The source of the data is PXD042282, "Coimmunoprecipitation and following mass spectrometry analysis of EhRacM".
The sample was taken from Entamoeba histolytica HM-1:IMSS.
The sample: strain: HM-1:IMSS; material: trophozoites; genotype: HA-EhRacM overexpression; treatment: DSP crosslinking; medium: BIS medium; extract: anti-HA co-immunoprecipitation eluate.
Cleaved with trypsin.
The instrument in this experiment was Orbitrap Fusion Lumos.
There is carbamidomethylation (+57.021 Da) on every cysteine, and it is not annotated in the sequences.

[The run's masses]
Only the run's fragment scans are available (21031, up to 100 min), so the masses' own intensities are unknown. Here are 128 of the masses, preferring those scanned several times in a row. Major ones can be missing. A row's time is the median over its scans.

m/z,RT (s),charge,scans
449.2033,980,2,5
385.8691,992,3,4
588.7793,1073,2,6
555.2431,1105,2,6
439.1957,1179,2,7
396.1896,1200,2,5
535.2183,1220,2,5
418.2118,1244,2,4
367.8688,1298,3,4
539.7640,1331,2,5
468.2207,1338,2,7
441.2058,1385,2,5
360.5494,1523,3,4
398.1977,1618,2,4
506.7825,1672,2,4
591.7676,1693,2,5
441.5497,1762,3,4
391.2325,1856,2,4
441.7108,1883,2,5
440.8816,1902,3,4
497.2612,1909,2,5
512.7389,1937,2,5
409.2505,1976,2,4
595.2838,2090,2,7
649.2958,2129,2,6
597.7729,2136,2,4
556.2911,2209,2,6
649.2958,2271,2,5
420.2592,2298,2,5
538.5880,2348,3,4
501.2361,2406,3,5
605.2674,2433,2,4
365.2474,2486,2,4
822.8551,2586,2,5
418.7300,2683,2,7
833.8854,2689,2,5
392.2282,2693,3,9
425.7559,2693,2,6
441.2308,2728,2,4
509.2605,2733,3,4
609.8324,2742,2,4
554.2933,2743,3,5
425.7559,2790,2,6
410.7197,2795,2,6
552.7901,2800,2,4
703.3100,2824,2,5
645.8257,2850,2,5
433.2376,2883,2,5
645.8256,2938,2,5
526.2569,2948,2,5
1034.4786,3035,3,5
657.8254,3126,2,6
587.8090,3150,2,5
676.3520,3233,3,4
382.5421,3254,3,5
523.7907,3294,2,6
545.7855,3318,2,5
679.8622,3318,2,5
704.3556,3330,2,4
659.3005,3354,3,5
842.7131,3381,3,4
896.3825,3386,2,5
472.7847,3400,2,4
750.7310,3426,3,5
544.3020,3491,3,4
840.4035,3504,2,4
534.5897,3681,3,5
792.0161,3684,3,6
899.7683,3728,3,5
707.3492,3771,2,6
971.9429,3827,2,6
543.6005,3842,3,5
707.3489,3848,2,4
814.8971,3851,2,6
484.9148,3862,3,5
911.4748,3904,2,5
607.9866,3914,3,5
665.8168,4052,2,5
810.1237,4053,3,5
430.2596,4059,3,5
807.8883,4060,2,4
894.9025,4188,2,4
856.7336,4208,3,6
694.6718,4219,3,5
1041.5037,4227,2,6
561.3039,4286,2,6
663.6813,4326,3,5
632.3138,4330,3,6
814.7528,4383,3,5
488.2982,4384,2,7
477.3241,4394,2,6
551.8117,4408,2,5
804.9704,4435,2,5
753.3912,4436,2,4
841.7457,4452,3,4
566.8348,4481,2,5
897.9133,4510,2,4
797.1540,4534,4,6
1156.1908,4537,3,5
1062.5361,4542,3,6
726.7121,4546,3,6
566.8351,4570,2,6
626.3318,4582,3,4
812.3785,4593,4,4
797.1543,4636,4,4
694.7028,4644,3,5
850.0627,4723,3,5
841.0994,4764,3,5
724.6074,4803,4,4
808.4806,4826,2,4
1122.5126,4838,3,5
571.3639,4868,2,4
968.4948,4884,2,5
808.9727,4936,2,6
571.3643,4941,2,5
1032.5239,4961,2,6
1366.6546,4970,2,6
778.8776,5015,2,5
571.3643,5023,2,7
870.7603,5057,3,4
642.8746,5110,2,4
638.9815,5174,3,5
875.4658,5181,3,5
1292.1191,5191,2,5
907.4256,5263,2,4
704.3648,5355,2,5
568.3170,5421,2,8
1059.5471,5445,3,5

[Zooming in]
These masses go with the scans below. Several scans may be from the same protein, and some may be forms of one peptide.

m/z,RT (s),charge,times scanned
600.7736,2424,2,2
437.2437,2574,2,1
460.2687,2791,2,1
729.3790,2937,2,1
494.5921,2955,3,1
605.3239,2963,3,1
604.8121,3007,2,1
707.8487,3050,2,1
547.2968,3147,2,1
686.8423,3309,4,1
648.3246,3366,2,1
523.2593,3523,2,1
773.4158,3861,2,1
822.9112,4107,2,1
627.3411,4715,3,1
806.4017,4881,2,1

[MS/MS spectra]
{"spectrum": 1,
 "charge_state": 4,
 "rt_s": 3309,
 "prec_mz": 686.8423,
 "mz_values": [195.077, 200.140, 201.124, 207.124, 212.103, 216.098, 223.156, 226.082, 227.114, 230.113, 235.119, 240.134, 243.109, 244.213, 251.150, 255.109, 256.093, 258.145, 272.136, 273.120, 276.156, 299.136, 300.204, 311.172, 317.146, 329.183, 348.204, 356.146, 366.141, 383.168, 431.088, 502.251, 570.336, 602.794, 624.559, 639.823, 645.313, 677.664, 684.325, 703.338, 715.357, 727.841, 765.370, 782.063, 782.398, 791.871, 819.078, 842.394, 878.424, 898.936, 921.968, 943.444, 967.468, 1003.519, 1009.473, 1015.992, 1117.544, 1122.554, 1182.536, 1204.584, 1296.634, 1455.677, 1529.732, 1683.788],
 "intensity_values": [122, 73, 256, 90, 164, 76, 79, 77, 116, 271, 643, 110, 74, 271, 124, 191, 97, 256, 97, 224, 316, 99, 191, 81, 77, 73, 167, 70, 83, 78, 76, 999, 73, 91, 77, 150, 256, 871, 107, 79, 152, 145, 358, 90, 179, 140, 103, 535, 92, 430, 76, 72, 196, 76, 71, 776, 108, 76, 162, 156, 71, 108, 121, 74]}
Peptide: GNTQSIIPHITQSYSTGSVRDPEEK (0.99)
Source protein: Ubiquitin-activating enzyme, putative (EHI_020270, C4M7T9)
Ions assigned: 276.156 y2+; 502.251 y4+; 1117.544 y10+; 1204.584 y11+; 602.794 y11++; 684.325 y12++; 727.841 y13++; 791.871 y14++; 1683.788 y15+; 842.394 y15++; 898.936 y16++; 967.468 y17++; 645.313 y17+++; 1015.992 y18++; 677.664 y18+++; 715.357 y19+++; 782.063 y21+++; 273.120 b3+; 258.145 y2-H2O+; 255.109 b3-H2O+; 256.093 b3-NH3+; 383.168 b4-H2O+; 201.124 int. SI; 207.124 int. PH-CO; 212.103 int. TQ-H2O; 216.098 int. NT; 223.156 int. HI-CO; 230.113 int. TQ; 235.119 int. PH; 251.150 int. HI; 272.136 int. RD; 299.136 int. TQS-H2O; 311.172 int. QSI-H2O; 317.146 int. TQS; 329.183 int. QSI; 348.204 int. IPH; 356.146 int. PEE; 782.398 y21+++ 13C

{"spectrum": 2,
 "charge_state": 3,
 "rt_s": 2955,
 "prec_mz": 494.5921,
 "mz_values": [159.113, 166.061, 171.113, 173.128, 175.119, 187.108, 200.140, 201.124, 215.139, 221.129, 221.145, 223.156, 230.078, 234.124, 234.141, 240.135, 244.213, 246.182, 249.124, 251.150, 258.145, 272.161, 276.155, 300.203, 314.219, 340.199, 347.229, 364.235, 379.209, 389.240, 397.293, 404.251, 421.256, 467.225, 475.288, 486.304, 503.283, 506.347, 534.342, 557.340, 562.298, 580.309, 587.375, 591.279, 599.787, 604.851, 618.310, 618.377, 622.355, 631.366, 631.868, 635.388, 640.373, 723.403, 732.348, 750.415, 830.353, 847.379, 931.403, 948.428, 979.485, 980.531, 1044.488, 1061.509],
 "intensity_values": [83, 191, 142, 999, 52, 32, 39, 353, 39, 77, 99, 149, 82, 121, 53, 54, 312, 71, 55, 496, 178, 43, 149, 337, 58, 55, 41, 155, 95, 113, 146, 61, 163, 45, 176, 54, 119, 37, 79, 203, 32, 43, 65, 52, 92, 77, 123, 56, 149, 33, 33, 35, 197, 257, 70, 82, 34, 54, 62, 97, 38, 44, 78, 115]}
Peptide: GLIHITDNDNIEK (0.99)
Source protein: Ubiquitin-activating enzyme, putative (EHI_020270, C4M7T9)
Ions assigned: 276.155 y2+; 389.240 y3+; 503.283 y4+; 618.310 y5+; 732.348 y6+; 847.379 y7+; 948.428 y8+; 1061.509 y9+; 599.787 y10++; 171.113 b2+; 421.256 b4+; 534.342 b5+; 635.388 b6+; 750.415 b7+; 979.485 b9+; 258.145 y2-H2O+; 830.353 y7-NH3+; 931.403 y8-NH3+; 1044.488 y9-NH3+; 591.279 y10-NH3++; 506.347 a5+; 364.235 int. LIH; 467.225 int. HITD

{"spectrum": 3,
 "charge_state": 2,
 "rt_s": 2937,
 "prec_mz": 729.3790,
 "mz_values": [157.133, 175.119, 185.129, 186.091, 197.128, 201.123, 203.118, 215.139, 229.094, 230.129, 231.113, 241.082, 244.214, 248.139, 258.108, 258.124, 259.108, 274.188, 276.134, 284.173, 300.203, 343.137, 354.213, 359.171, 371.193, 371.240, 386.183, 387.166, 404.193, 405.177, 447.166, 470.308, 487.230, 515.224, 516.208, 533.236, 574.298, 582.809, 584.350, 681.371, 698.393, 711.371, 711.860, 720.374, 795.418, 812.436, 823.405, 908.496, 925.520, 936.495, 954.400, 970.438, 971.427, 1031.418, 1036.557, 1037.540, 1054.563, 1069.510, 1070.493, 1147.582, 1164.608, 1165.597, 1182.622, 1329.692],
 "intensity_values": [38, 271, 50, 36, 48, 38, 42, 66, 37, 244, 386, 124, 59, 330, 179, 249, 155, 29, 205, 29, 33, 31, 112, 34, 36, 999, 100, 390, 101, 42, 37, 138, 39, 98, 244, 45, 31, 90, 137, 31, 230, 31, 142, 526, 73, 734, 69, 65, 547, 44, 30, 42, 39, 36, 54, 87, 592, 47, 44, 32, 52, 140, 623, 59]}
Peptide: QFQELNNNVPVR (0.99)
Source protein: Ubiquitin-activating enzyme, putative (EHI_020270, C4M7T9)
Ions assigned: 175.119 y1+; 274.188 y2+; 371.240 y3+; 470.308 y4+; 584.350 y5+; 698.393 y6+; 812.436 y7+; 925.520 y8+; 1054.563 y9+; 1182.622 y10+; 1329.692 y11+; 276.134 b2+; 404.193 b3+; 533.236 b4+; 354.213 y3-NH3+; 681.371 y6-NH3+; 795.418 y7-NH3+; 908.496 y8-NH3+; 1036.557 y9-H2O+; 1037.540 y9-NH3+; 1164.608 y10-H2O+; 1165.597 y10-NH3+; 582.809 y10-H2O++; 258.124 b2-H2O+; 259.108 b2-NH3+; 386.183 b3-H2O+; 387.166 b3-NH3+; 515.224 b4-H2O+; 516.208 b4-NH3+; 970.438 b8-H2O+; 971.427 b8-NH3+; 1069.510 b9-H2O+; 1070.493 b9-NH3+; 248.139 a2+; 720.374 precursor-H2O++; 197.128 int. VP; 229.094 int. NN; 258.108 int. QE; 343.137 int. NNN; 371.193 int. QEL; 405.177 int. FQE

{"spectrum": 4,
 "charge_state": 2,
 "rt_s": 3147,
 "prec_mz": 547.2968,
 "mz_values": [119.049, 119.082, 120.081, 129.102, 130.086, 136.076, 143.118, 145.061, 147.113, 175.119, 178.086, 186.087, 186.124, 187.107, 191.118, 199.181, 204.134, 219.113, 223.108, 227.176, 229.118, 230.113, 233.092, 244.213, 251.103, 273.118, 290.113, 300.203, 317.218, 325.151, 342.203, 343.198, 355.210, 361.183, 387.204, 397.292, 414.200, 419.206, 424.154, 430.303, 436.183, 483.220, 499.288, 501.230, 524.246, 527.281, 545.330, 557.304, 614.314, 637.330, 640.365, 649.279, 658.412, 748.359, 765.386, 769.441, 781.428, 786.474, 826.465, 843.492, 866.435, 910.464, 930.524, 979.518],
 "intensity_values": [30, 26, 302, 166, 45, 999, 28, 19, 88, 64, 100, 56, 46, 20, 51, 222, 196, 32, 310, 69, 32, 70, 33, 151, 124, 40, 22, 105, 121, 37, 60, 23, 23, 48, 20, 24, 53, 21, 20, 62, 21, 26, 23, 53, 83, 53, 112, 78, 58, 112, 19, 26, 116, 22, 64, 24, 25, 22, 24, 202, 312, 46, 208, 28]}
Peptide: YSGQIDIIGK (0.99)
Source protein: Ubiquitin-activating enzyme, putative (EHI_020270, C4M7T9)
Ions assigned: 147.113 y1+; 204.134 y2+; 317.218 y3+; 430.303 y4+; 545.330 y5+; 658.412 y6+; 786.474 y7+; 843.492 y8+; 930.524 y9+; 251.103 b2+; 436.183 b4+; 129.102 y1-H2O+; 130.086 y1-NH3+; 186.124 y2-H2O+; 187.107 y2-NH3+; 769.441 y7-NH3+; 826.465 y8-NH3+; 233.092 b2-H2O+; 290.113 b3-H2O+; 223.108 a2+; 145.061 int. SG; 186.087 int. GQ; 229.118 int. ID; 273.118 int. SGQ; 342.203 int. IDI; 414.200 int. GQID; 136.076 imm. Y
Probably mixed in: LITQLYGER [z=2] - 175.119 y1+; 227.176 b2+; 361.183 y3+; 524.246 y4+; 637.330 y5+; 765.386 y6+; 866.435 y7+; 979.518 y8+

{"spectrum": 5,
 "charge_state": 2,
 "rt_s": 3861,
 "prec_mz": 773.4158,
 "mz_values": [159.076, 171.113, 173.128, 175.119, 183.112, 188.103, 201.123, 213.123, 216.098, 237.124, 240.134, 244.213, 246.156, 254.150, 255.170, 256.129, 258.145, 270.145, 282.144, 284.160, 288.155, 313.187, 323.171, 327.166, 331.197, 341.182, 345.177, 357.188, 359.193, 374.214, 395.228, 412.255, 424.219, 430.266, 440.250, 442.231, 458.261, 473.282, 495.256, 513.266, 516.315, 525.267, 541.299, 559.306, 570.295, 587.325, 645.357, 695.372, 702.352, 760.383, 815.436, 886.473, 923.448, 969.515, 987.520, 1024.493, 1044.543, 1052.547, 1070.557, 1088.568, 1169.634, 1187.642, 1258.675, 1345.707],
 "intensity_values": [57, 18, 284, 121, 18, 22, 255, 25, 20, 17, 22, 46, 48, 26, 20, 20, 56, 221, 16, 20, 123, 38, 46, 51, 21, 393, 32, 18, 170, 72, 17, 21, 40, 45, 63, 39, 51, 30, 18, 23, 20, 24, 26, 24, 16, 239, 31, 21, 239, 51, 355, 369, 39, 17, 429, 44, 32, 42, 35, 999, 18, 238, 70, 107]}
Peptide: SLSAVTTALDNVQAR (0.99)
Source protein: Ubiquitin-activating enzyme, putative (EHI_020270, C4M7T9)
Ions assigned: 175.119 y1+; 246.156 y2+; 374.214 y3+; 473.282 y4+; 587.325 y5+; 702.352 y6+; 815.436 y7+; 886.473 y8+; 987.520 y9+; 1088.568 y10+; 1187.642 y11+; 1258.675 y12+; 1345.707 y13+; 201.123 b2+; 288.155 b3+; 359.193 b4+; 458.261 b5+; 559.306 b6+; 357.188 y3-NH3+; 570.295 y5-NH3+; 969.515 y9-H2O+; 1070.557 y10-H2O+; 1169.634 y11-H2O+; 183.112 b2-H2O+; 270.145 b3-H2O+; 341.182 b4-H2O+; 440.250 b5-H2O+; 541.299 b6-H2O+; 173.128 a2+; 331.197 a4+; 430.266 a5+; 159.076 int. SA; 171.113 int. AV; 240.134 int. SAV-H2O; 258.145 int. SAV; 442.231 int. LDNV

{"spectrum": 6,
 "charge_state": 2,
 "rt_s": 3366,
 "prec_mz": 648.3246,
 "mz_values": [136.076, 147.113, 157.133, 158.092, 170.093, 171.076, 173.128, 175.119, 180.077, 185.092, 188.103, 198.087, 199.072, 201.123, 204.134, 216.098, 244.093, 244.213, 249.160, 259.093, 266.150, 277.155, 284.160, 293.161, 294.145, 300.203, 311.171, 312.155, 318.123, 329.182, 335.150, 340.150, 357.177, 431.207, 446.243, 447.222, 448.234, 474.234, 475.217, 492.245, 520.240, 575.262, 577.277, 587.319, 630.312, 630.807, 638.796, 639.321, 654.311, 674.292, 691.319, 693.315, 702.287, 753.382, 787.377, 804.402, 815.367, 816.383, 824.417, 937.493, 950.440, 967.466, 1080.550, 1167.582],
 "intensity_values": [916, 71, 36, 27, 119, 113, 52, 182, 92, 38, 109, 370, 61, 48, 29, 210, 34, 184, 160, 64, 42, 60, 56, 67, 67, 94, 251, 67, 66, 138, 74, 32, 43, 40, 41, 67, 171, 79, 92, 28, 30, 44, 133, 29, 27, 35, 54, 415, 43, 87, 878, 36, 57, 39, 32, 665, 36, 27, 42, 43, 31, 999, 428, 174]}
Peptide: QSIYINELCR (0.99)
Source protein: Ubiquitin-activating enzyme, putative (EHI_020270, C4M7T9)
Ions assigned: 175.119 y1+; 335.150 y2+; 448.234 y3+; 577.277 y4+; 691.319 y5+; 804.402 y6+; 967.466 y7+; 1080.550 y8+; 1167.582 y9+; 216.098 b2+; 329.182 b3+; 492.245 b4+; 158.092 y1-NH3+; 318.123 y2-NH3+; 431.207 y3-NH3+; 674.292 y5-NH3+; 787.377 y6-NH3+; 950.440 y7-NH3+; 198.087 b2-H2O+; 199.072 b2-NH3+; 311.171 b3-H2O+; 312.155 b3-NH3+; 474.234 b4-H2O+; 475.217 b4-NH3+; 587.319 b5-H2O+; 188.103 a2+; 639.321 precursor-H2O++; 173.128 int. SI-CO; 201.123 int. SI; 244.093 int. NE; 249.160 int. IY-CO; 277.155 int. IY; 357.177 int. INE; 520.240 int. YINE; 136.076 imm. Y

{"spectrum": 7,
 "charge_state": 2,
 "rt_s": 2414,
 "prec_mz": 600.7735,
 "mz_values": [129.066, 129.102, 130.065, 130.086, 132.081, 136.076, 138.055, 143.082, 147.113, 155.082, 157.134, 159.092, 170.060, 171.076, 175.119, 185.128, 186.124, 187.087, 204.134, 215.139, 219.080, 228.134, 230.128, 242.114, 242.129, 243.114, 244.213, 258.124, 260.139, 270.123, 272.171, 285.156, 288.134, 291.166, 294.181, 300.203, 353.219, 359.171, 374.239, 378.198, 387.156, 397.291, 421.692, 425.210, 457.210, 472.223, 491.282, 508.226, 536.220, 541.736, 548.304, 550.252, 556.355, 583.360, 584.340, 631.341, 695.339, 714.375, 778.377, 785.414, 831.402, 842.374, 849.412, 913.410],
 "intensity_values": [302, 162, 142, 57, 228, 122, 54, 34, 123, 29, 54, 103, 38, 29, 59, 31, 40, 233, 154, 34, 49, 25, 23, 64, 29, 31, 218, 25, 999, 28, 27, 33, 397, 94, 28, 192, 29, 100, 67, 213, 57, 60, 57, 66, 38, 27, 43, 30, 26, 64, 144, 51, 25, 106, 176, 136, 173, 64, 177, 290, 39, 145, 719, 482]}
Peptide: TWAM(ox)M(ox)GLSSGK (0.99)
Source protein: Ubiquitin-activating enzyme, putative (EHI_020270, C4M7T9)
Ions assigned: 147.113 y1+; 204.134 y2+; 291.166 y3+; 378.198 y4+; 491.282 y5+; 548.304 y6+; 695.339 y7+; 842.374 y8+; 421.692 y8++; 913.410 y9+; 457.210 y9++; 550.252 y10++; 288.134 b2+; 359.171 b3+; 129.102 y1-H2O+; 130.086 y1-NH3+; 186.124 y2-H2O+; 631.341 y7-CH4SO+; 778.377 y8-CH4SO+; 849.412 y9-CH4SO+; 425.210 y9-CH4SO++; 541.736 y10-NH3++; 270.123 b2-H2O+; 260.139 a2+; 219.080 int. AM(ox); 230.128 int. WA-CO; 258.124 int. WA; 159.092 imm. W

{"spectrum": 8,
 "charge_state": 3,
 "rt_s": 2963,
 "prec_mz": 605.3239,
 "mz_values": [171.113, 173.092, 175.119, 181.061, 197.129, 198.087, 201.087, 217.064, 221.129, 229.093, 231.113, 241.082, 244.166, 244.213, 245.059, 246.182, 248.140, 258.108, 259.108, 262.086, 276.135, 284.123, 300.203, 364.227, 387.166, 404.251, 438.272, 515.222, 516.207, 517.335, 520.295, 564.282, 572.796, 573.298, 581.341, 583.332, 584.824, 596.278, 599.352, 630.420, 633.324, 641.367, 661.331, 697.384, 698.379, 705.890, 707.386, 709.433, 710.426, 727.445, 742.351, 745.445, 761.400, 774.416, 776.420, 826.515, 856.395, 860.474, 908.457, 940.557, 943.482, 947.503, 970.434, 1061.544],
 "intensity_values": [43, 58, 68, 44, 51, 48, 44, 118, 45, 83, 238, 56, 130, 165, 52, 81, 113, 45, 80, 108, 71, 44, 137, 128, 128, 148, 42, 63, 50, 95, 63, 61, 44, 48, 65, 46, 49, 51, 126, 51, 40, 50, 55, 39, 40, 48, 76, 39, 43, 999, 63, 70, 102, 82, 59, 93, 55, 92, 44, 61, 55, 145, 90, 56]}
Against scan 3, the neutral mass is about 356.21 Da heavier. The peaks in common include scan 3's b2+. Shifted by that mass: that scan's y3+ to 727.445 (y6+ here), y4+ to 826.515 (y7+ here), y5+ to 940.557 (y8+ here).
Peptide: QFQELNNNVPVRVEK (0.99)
Source protein: Ubiquitin-activating enzyme, putative (EHI_020270, C4M7T9)
Ions assigned: 727.445 y6+; 364.227 y6++; 826.515 y7+; 940.557 y8+; 584.824 y10++; 641.367 y11++; 705.890 y12++; 276.135 b2+; 709.433 y6-H2O+; 710.426 y6-NH3+; 259.108 b2-NH3+; 387.166 b3-NH3+; 515.222 b4-H2O+; 516.207 b4-NH3+; 742.351 b6-H2O+; 856.395 b7-H2O+; 970.434 b8-H2O+; 761.400 b13-NH3++; 248.140 a2+; 197.129 int. VP; 229.093 int. NN; 258.108 int. QE; 581.341 int. PVRVE
Probably mixed in: M(ox)NSDDLLGTVK [z=2] - 246.182 y2+; 262.086 b2+; 404.251 y4+; 517.335 y5+; 630.420 y6+; 745.445 y7+; 860.474 y8+; 947.503 y9+; 1061.544 y10+

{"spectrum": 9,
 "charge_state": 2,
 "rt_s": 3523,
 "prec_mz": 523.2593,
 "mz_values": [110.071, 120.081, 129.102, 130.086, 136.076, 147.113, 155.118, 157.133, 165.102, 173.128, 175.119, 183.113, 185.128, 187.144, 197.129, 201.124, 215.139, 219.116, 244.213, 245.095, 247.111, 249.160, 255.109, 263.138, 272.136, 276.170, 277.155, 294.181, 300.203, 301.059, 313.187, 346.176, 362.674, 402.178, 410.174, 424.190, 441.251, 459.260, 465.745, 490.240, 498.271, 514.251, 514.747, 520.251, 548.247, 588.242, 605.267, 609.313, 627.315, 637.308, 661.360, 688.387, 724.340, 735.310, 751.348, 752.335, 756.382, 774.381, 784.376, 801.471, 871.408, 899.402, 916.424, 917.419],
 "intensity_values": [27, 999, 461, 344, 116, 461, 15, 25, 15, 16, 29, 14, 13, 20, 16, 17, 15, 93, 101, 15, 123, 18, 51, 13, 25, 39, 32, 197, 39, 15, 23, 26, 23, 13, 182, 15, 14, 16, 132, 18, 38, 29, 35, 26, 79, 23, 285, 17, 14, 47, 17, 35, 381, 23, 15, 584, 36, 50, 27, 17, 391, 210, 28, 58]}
Peptide: DRFEGFFK (0.99)
Source protein: Ubiquitin-activating enzyme, putative (EHI_020270, C4M7T9)
Ions assigned: 147.113 y1+; 294.181 y2+; 441.251 y3+; 498.271 y4+; 627.315 y5+; 774.381 y6+; 465.745 y7++; 272.136 b2+; 548.247 b4+; 605.267 b5+; 752.335 b6+; 899.402 b7+; 129.102 y1-H2O+; 130.086 y1-NH3+; 276.170 y2-H2O+; 277.155 y2-NH3+; 255.109 b2-NH3+; 402.178 b3-NH3+; 588.242 b5-NH3+; 735.310 b6-NH3+; 520.251 a4+; 724.340 a6+; 871.408 a7+; 514.251 precursor-H2O++; 514.747 precursor-NH3++; 490.240 int. RFEG; 120.081 imm. F

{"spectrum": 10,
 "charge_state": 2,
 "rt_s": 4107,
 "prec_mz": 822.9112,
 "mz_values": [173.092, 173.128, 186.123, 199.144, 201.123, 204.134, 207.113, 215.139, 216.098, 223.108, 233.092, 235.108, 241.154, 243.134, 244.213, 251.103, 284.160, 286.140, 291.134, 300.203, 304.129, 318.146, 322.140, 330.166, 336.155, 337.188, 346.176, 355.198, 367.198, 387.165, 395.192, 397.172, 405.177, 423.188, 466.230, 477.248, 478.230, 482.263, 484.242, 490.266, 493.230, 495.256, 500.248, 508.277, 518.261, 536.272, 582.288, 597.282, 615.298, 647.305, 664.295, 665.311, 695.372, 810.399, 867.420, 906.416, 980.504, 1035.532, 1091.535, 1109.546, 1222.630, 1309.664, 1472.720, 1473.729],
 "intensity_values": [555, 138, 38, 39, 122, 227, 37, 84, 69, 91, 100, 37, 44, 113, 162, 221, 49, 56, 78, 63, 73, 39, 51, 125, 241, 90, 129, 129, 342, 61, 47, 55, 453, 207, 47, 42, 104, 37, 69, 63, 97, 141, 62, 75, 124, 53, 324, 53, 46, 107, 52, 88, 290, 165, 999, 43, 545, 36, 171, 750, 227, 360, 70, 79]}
Peptide: TAYSIEIGDLSQYGK (0.99)
Source protein: Ubiquitin-activating enzyme, putative (EHI_020270, C4M7T9)
Ions assigned: 204.134 y2+; 367.198 y3+; 495.256 y4+; 582.288 y5+; 695.372 y6+; 810.399 y7+; 867.420 y8+; 980.504 y9+; 1109.546 y10+; 1222.630 y11+; 1309.664 y12+; 1472.720 y13+; 173.092 b2+; 336.155 b3+; 423.188 b4+; 536.272 b5+; 665.311 b6+; 186.123 y2-H2O+; 477.248 y4-H2O+; 478.230 y4-NH3+; 1091.535 y10-H2O+; 318.146 b3-H2O+; 405.177 b4-H2O+; 518.261 b5-H2O+; 647.305 b6-H2O+; 395.192 a4+; 508.277 a5+; 173.128 int. SI-CO; 201.123 int. SI; 207.113 int. AY-CO; 215.139 int. IE-CO; 216.098 int. SQ; 223.108 int. YS-CO; 233.092 int. YS-H2O; 235.108 int. AY; 243.134 int. IE; 251.103 int. YS; 286.140 int. IGD; 304.129 int. AYS-H2O; 322.140 int. AYS; 330.166 int. SIE; 493.230 int. YSIE; 1473.729 y13+ 13C

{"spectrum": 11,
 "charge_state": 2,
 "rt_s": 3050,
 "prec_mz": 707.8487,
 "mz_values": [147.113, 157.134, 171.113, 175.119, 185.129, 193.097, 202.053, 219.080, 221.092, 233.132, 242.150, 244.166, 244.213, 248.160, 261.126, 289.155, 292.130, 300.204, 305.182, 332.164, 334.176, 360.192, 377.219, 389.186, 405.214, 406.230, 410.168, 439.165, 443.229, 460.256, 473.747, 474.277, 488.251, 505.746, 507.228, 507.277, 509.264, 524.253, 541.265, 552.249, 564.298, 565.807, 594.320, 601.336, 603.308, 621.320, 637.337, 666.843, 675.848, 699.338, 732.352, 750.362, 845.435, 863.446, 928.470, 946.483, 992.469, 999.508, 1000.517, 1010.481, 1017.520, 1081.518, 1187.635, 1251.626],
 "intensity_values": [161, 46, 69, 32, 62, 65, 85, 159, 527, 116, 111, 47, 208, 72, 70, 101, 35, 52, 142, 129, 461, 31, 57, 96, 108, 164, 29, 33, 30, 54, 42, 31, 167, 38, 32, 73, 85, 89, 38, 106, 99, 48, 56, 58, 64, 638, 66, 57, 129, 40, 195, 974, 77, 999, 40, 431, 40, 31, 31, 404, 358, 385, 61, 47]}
Peptide: YGLAM(ox)IEGGTTGTK (0.99)
Source protein: Ubiquitin-activating enzyme, putative (EHI_020270, C4M7T9)
Ions assigned: 147.113 y1+; 248.160 y2+; 305.182 y3+; 406.230 y4+; 507.277 y5+; 564.298 y6+; 621.320 y7+; 750.362 y8+; 863.446 y9+; 1010.481 y10+; 505.746 y10++; 1081.518 y11+; 541.265 y11++; 1251.626 y13+; 221.092 b2+; 334.176 b3+; 405.214 b4+; 552.249 b5+; 603.308 y7-H2O+; 732.352 y8-H2O+; 845.435 y9-H2O+; 946.483 y10-CH4SO+; 992.469 y10-H2O+; 473.747 y10-CH4SO++; 1017.520 y11-CH4SO+; 509.264 y11-CH4SO++; 488.251 b5-CH4SO+; 601.336 b6-CH4SO+; 193.097 a2+; 377.219 a4+; 524.253 a5+; 675.848 precursor-CH4SO++; 699.338 precursor-NH3++; 157.134 int. LA-CO; 171.113 int. GL; 185.129 int. LA; 219.080 int. AM(ox); 233.132 int. M(ox)I-CO; 242.150 int. GLA; 261.126 int. M(ox)I; 332.164 int. LAM(ox); 389.186 int. GLAM(ox)

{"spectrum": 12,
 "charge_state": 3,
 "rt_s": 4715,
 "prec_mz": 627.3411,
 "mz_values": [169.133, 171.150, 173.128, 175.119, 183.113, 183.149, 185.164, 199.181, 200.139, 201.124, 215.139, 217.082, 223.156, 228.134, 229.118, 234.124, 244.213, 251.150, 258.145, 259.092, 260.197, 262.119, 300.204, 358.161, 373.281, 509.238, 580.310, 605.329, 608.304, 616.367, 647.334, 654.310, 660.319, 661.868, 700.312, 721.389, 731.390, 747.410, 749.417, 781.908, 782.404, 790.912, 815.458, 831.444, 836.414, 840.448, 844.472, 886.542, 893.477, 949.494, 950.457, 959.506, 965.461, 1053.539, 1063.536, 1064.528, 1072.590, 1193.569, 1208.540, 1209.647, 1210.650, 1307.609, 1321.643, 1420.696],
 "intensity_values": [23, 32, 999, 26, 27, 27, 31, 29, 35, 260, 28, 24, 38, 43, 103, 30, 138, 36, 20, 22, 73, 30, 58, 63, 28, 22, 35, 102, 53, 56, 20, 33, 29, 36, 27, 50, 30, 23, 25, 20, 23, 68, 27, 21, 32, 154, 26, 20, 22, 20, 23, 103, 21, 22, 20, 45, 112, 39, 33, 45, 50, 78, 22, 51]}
Peptide: SIVEELHIDLDENIIK (0.99)
Source protein: Ubiquitin-activating enzyme, putative (EHI_020270, C4M7T9)
Ions assigned: 260.197 y2+; 373.281 y3+; 616.367 y5+; 731.390 y6+; 844.472 y7+; 959.506 y8+; 1072.590 y9+; 1209.647 y10+; 605.329 y10++; 661.868 y11++; 790.912 y13++; 840.448 y14++; 201.124 b2+; 781.908 y13-H2O++; 782.404 y13-NH3++; 831.444 y14-H2O++; 183.113 b2-H2O+; 173.128 a2+; 200.139 int. NI-CO; 223.156 int. LH-CO; 228.134 int. NI; 229.118 int. VE; 251.150 int. LH; 259.092 int. EE; 358.161 int. VEE; 509.238 int. EELH; 1210.650 y10+ 13C

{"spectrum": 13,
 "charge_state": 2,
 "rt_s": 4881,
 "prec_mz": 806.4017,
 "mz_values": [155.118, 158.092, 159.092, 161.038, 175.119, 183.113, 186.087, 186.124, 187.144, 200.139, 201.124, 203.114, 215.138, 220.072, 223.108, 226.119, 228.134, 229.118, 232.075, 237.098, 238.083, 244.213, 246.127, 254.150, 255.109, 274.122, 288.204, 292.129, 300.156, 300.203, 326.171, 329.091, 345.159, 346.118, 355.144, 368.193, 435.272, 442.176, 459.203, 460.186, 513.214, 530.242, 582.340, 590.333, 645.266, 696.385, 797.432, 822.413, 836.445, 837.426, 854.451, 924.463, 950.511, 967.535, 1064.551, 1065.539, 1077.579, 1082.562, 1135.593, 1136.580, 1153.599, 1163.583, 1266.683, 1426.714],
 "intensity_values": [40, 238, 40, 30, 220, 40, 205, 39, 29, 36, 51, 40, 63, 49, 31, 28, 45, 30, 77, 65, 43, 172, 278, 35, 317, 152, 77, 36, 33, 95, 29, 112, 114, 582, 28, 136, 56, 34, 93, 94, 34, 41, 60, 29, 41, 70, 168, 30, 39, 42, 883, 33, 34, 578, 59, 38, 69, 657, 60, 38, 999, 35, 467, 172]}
Peptide: NACLADLGTNFFLR (0.99)
Source protein: Ubiquitin-activating enzyme, putative (EHI_020270, C4M7T9)
Ions assigned: 175.119 y1+; 288.204 y2+; 435.272 y3+; 582.340 y4+; 696.385 y5+; 797.432 y6+; 854.451 y7+; 967.535 y8+; 1082.562 y9+; 1153.599 y10+; 1266.683 y11+; 1426.714 y12+; 186.087 b2+; 346.118 b3+; 459.203 b4+; 530.242 b5+; 645.266 b6+; 836.445 y7-H2O+; 837.426 y7-NH3+; 950.511 y8-NH3+; 1064.551 y9-H2O+; 1065.539 y9-NH3+; 1135.593 y10-H2O+; 1136.580 y10-NH3+; 329.091 b3-NH3+; 442.176 b4-NH3+; 513.214 b5-NH3+; 158.092 a2+; 201.124 int. DL-CO; 229.118 int. DL; 232.075 int. AC; 246.127 int. CL-CO; 274.122 int. CL; 300.156 int. LAD; 345.159 int. ACL; 460.186 int. CLAD

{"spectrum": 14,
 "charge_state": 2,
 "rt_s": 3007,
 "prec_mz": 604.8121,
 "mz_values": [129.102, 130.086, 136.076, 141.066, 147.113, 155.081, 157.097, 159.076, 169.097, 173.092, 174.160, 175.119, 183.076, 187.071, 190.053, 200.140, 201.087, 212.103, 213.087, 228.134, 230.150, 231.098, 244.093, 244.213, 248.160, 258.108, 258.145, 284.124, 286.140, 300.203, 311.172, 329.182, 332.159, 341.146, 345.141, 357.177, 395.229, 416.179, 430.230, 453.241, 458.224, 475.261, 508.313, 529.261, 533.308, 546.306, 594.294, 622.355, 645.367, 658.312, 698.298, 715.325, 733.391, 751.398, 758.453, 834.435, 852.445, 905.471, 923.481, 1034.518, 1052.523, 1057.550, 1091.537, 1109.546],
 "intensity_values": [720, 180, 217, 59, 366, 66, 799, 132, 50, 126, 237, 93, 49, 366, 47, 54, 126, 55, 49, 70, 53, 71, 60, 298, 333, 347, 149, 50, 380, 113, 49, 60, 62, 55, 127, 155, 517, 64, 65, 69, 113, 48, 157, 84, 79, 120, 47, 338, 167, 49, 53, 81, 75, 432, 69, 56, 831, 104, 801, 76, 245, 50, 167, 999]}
Peptide: VGEATENIFTK (0.99)
Source protein: Ubiquitin-activating enzyme, putative (EHI_020270, C4M7T9)
Ions assigned: 147.113 y1+; 248.160 y2+; 395.229 y3+; 508.313 y4+; 622.355 y5+; 751.398 y6+; 852.445 y7+; 923.481 y8+; 1052.523 y9+; 1109.546 y10+; 157.097 b2+; 286.140 b3+; 357.177 b4+; 458.224 b5+; 130.086 y1-NH3+; 230.150 y2-H2O+; 733.391 y6-H2O+; 834.435 y7-H2O+; 905.471 y8-H2O+; 453.241 y8-H2O++; 1034.518 y9-H2O+; 1091.537 y10-H2O+; 129.102 a2+; 258.145 a3+; 329.182 a4+; 430.230 a5+; 155.081 int. AT-H2O; 159.076 int. GE-CO; 173.092 int. AT; 183.076 int. EA-H2O; 187.071 int. GE; 200.140 int. NI-CO; 201.087 int. EA; 213.087 int. TE-H2O; 228.134 int. NI; 231.098 int. TE; 244.093 int. EN; 258.108 int. GEA; 345.141 int. TEN; 416.179 int. ATEN
Probably mixed in: IKLDTTQQELVATQAR [z=3] - 175.119 y1+; 475.261 y4+; 645.367 y6+; 758.453 y7+; 1057.550 b9+

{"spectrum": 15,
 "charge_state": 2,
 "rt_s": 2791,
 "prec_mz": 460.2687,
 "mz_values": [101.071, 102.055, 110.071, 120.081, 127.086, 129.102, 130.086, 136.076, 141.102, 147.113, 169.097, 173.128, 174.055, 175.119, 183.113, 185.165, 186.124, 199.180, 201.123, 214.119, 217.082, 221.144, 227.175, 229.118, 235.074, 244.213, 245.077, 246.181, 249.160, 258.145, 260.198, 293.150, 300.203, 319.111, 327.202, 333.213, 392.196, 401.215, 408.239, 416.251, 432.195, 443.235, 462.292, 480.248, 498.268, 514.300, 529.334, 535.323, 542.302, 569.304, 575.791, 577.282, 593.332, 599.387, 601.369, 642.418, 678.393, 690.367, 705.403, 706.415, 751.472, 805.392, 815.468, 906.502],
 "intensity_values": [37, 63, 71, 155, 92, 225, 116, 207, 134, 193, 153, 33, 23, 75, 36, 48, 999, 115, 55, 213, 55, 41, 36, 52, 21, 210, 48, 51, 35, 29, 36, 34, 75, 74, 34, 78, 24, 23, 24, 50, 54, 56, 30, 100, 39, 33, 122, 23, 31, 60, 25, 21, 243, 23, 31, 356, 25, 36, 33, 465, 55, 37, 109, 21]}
Peptide: NVLLM(ox)SVK (0.99)
Source protein: Ubiquitin-activating enzyme, putative (EHI_020270, C4M7T9)
Ions assigned: 147.113 y1+; 246.181 y2+; 333.213 y3+; 480.248 y4+; 593.332 y5+; 706.415 y6+; 214.119 b2+; 327.202 b3+; 129.102 y1-H2O+; 130.086 y1-NH3+; 416.251 y4-CH4SO+; 529.334 y5-CH4SO+; 642.418 y6-CH4SO+; 186.124 a2+; 199.180 int. LL-CO; 227.175 int. LL; 235.074 int. M(ox)S

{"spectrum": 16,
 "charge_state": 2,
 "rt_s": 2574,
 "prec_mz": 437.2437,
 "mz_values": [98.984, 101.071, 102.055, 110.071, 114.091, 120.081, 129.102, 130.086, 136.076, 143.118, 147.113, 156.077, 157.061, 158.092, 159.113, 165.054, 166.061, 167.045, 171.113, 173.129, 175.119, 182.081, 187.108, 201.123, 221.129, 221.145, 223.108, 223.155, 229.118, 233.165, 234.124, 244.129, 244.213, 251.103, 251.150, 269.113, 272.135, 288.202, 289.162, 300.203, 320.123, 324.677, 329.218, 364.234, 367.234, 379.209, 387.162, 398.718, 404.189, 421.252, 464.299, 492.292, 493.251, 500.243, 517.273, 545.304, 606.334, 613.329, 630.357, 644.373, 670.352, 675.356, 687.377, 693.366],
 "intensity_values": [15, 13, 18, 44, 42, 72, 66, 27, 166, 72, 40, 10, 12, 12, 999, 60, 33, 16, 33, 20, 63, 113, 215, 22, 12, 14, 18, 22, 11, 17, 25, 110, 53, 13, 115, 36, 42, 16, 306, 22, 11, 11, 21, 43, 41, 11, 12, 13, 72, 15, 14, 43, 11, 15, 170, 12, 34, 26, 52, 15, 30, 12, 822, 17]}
Peptide: SVGLLDNR (0.99)
Source protein: Ubiquitin-activating enzyme, putative (EHI_020270, C4M7T9)
Ions assigned: 175.119 y1+; 289.162 y2+; 404.189 y3+; 517.273 y4+; 630.357 y5+; 687.377 y6+; 187.108 b2+; 244.129 b3+; 158.092 y1-NH3+; 272.135 y2-NH3+; 387.162 y3-NH3+; 500.243 y4-NH3+; 613.329 y5-NH3+; 670.352 y6-NH3+; 159.113 a2+; 143.118 int. GL-CO; 171.113 int. GL; 201.123 int. LD-CO; 229.118 int. LD

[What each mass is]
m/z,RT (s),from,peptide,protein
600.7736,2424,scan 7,TWAM(ox)M(ox)GLSSGK,"Ubiquitin-activating enzyme, putative (C4M7T9)"
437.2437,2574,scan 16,SVGLLDNR,"Ubiquitin-activating enzyme, putative (C4M7T9)"
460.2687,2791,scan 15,NVLLM(ox)SVK,"Ubiquitin-activating enzyme, putative (C4M7T9)"
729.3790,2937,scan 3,QFQELNNNVPVR,"Ubiquitin-activating enzyme, putative (C4M7T9)"
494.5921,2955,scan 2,GLIHITDNDNIEK,"Ubiquitin-activating enzyme, putative (C4M7T9)"
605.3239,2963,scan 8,QFQELNNNVPVRVEK,"Ubiquitin-activating enzyme, putative (C4M7T9)"
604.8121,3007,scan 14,VGEATENIFTK,"Ubiquitin-activating enzyme, putative (C4M7T9)"
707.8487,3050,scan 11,YGLAM(ox)IEGGTTGTK,"Ubiquitin-activating enzyme, putative (C4M7T9)"
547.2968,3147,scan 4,YSGQIDIIGK,"Ubiquitin-activating enzyme, putative (C4M7T9)"
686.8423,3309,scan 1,GNTQSIIPHITQSYSTGSVRDPEEK,"Ubiquitin-activating enzyme, putative (C4M7T9)"
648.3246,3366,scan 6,QSIYINELCR,"Ubiquitin-activating enzyme, putative (C4M7T9)"
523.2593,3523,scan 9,DRFEGFFK,"Ubiquitin-activating enzyme, putative (C4M7T9)"
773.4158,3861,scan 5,SLSAVTTALDNVQAR,"Ubiquitin-activating enzyme, putative (C4M7T9)"
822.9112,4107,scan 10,TAYSIEIGDLSQYGK,"Ubiquitin-activating enzyme, putative (C4M7T9)"
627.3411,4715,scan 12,SIVEELHIDLDENIIK,"Ubiquitin-activating enzyme, putative (C4M7T9)"
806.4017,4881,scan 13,NACLADLGTNFFLR,"Ubiquitin-activating enzyme, putative (C4M7T9)"

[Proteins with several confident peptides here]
- Scans 1, 2, 3, 4, 5, 6, 7, 8, 9, 10, 11, 12, 13, 14, 15 and 16: 16 peptides of Ubiquitin-activating enzyme, putative (EHI_020270, C4M7T9). These scans cover residues 45-74, 89-103, 128-137, 229-243, 319-334, 400-409, 435-458, 500-510, 515-529, 539-577 and 600-607 of its 984 residues.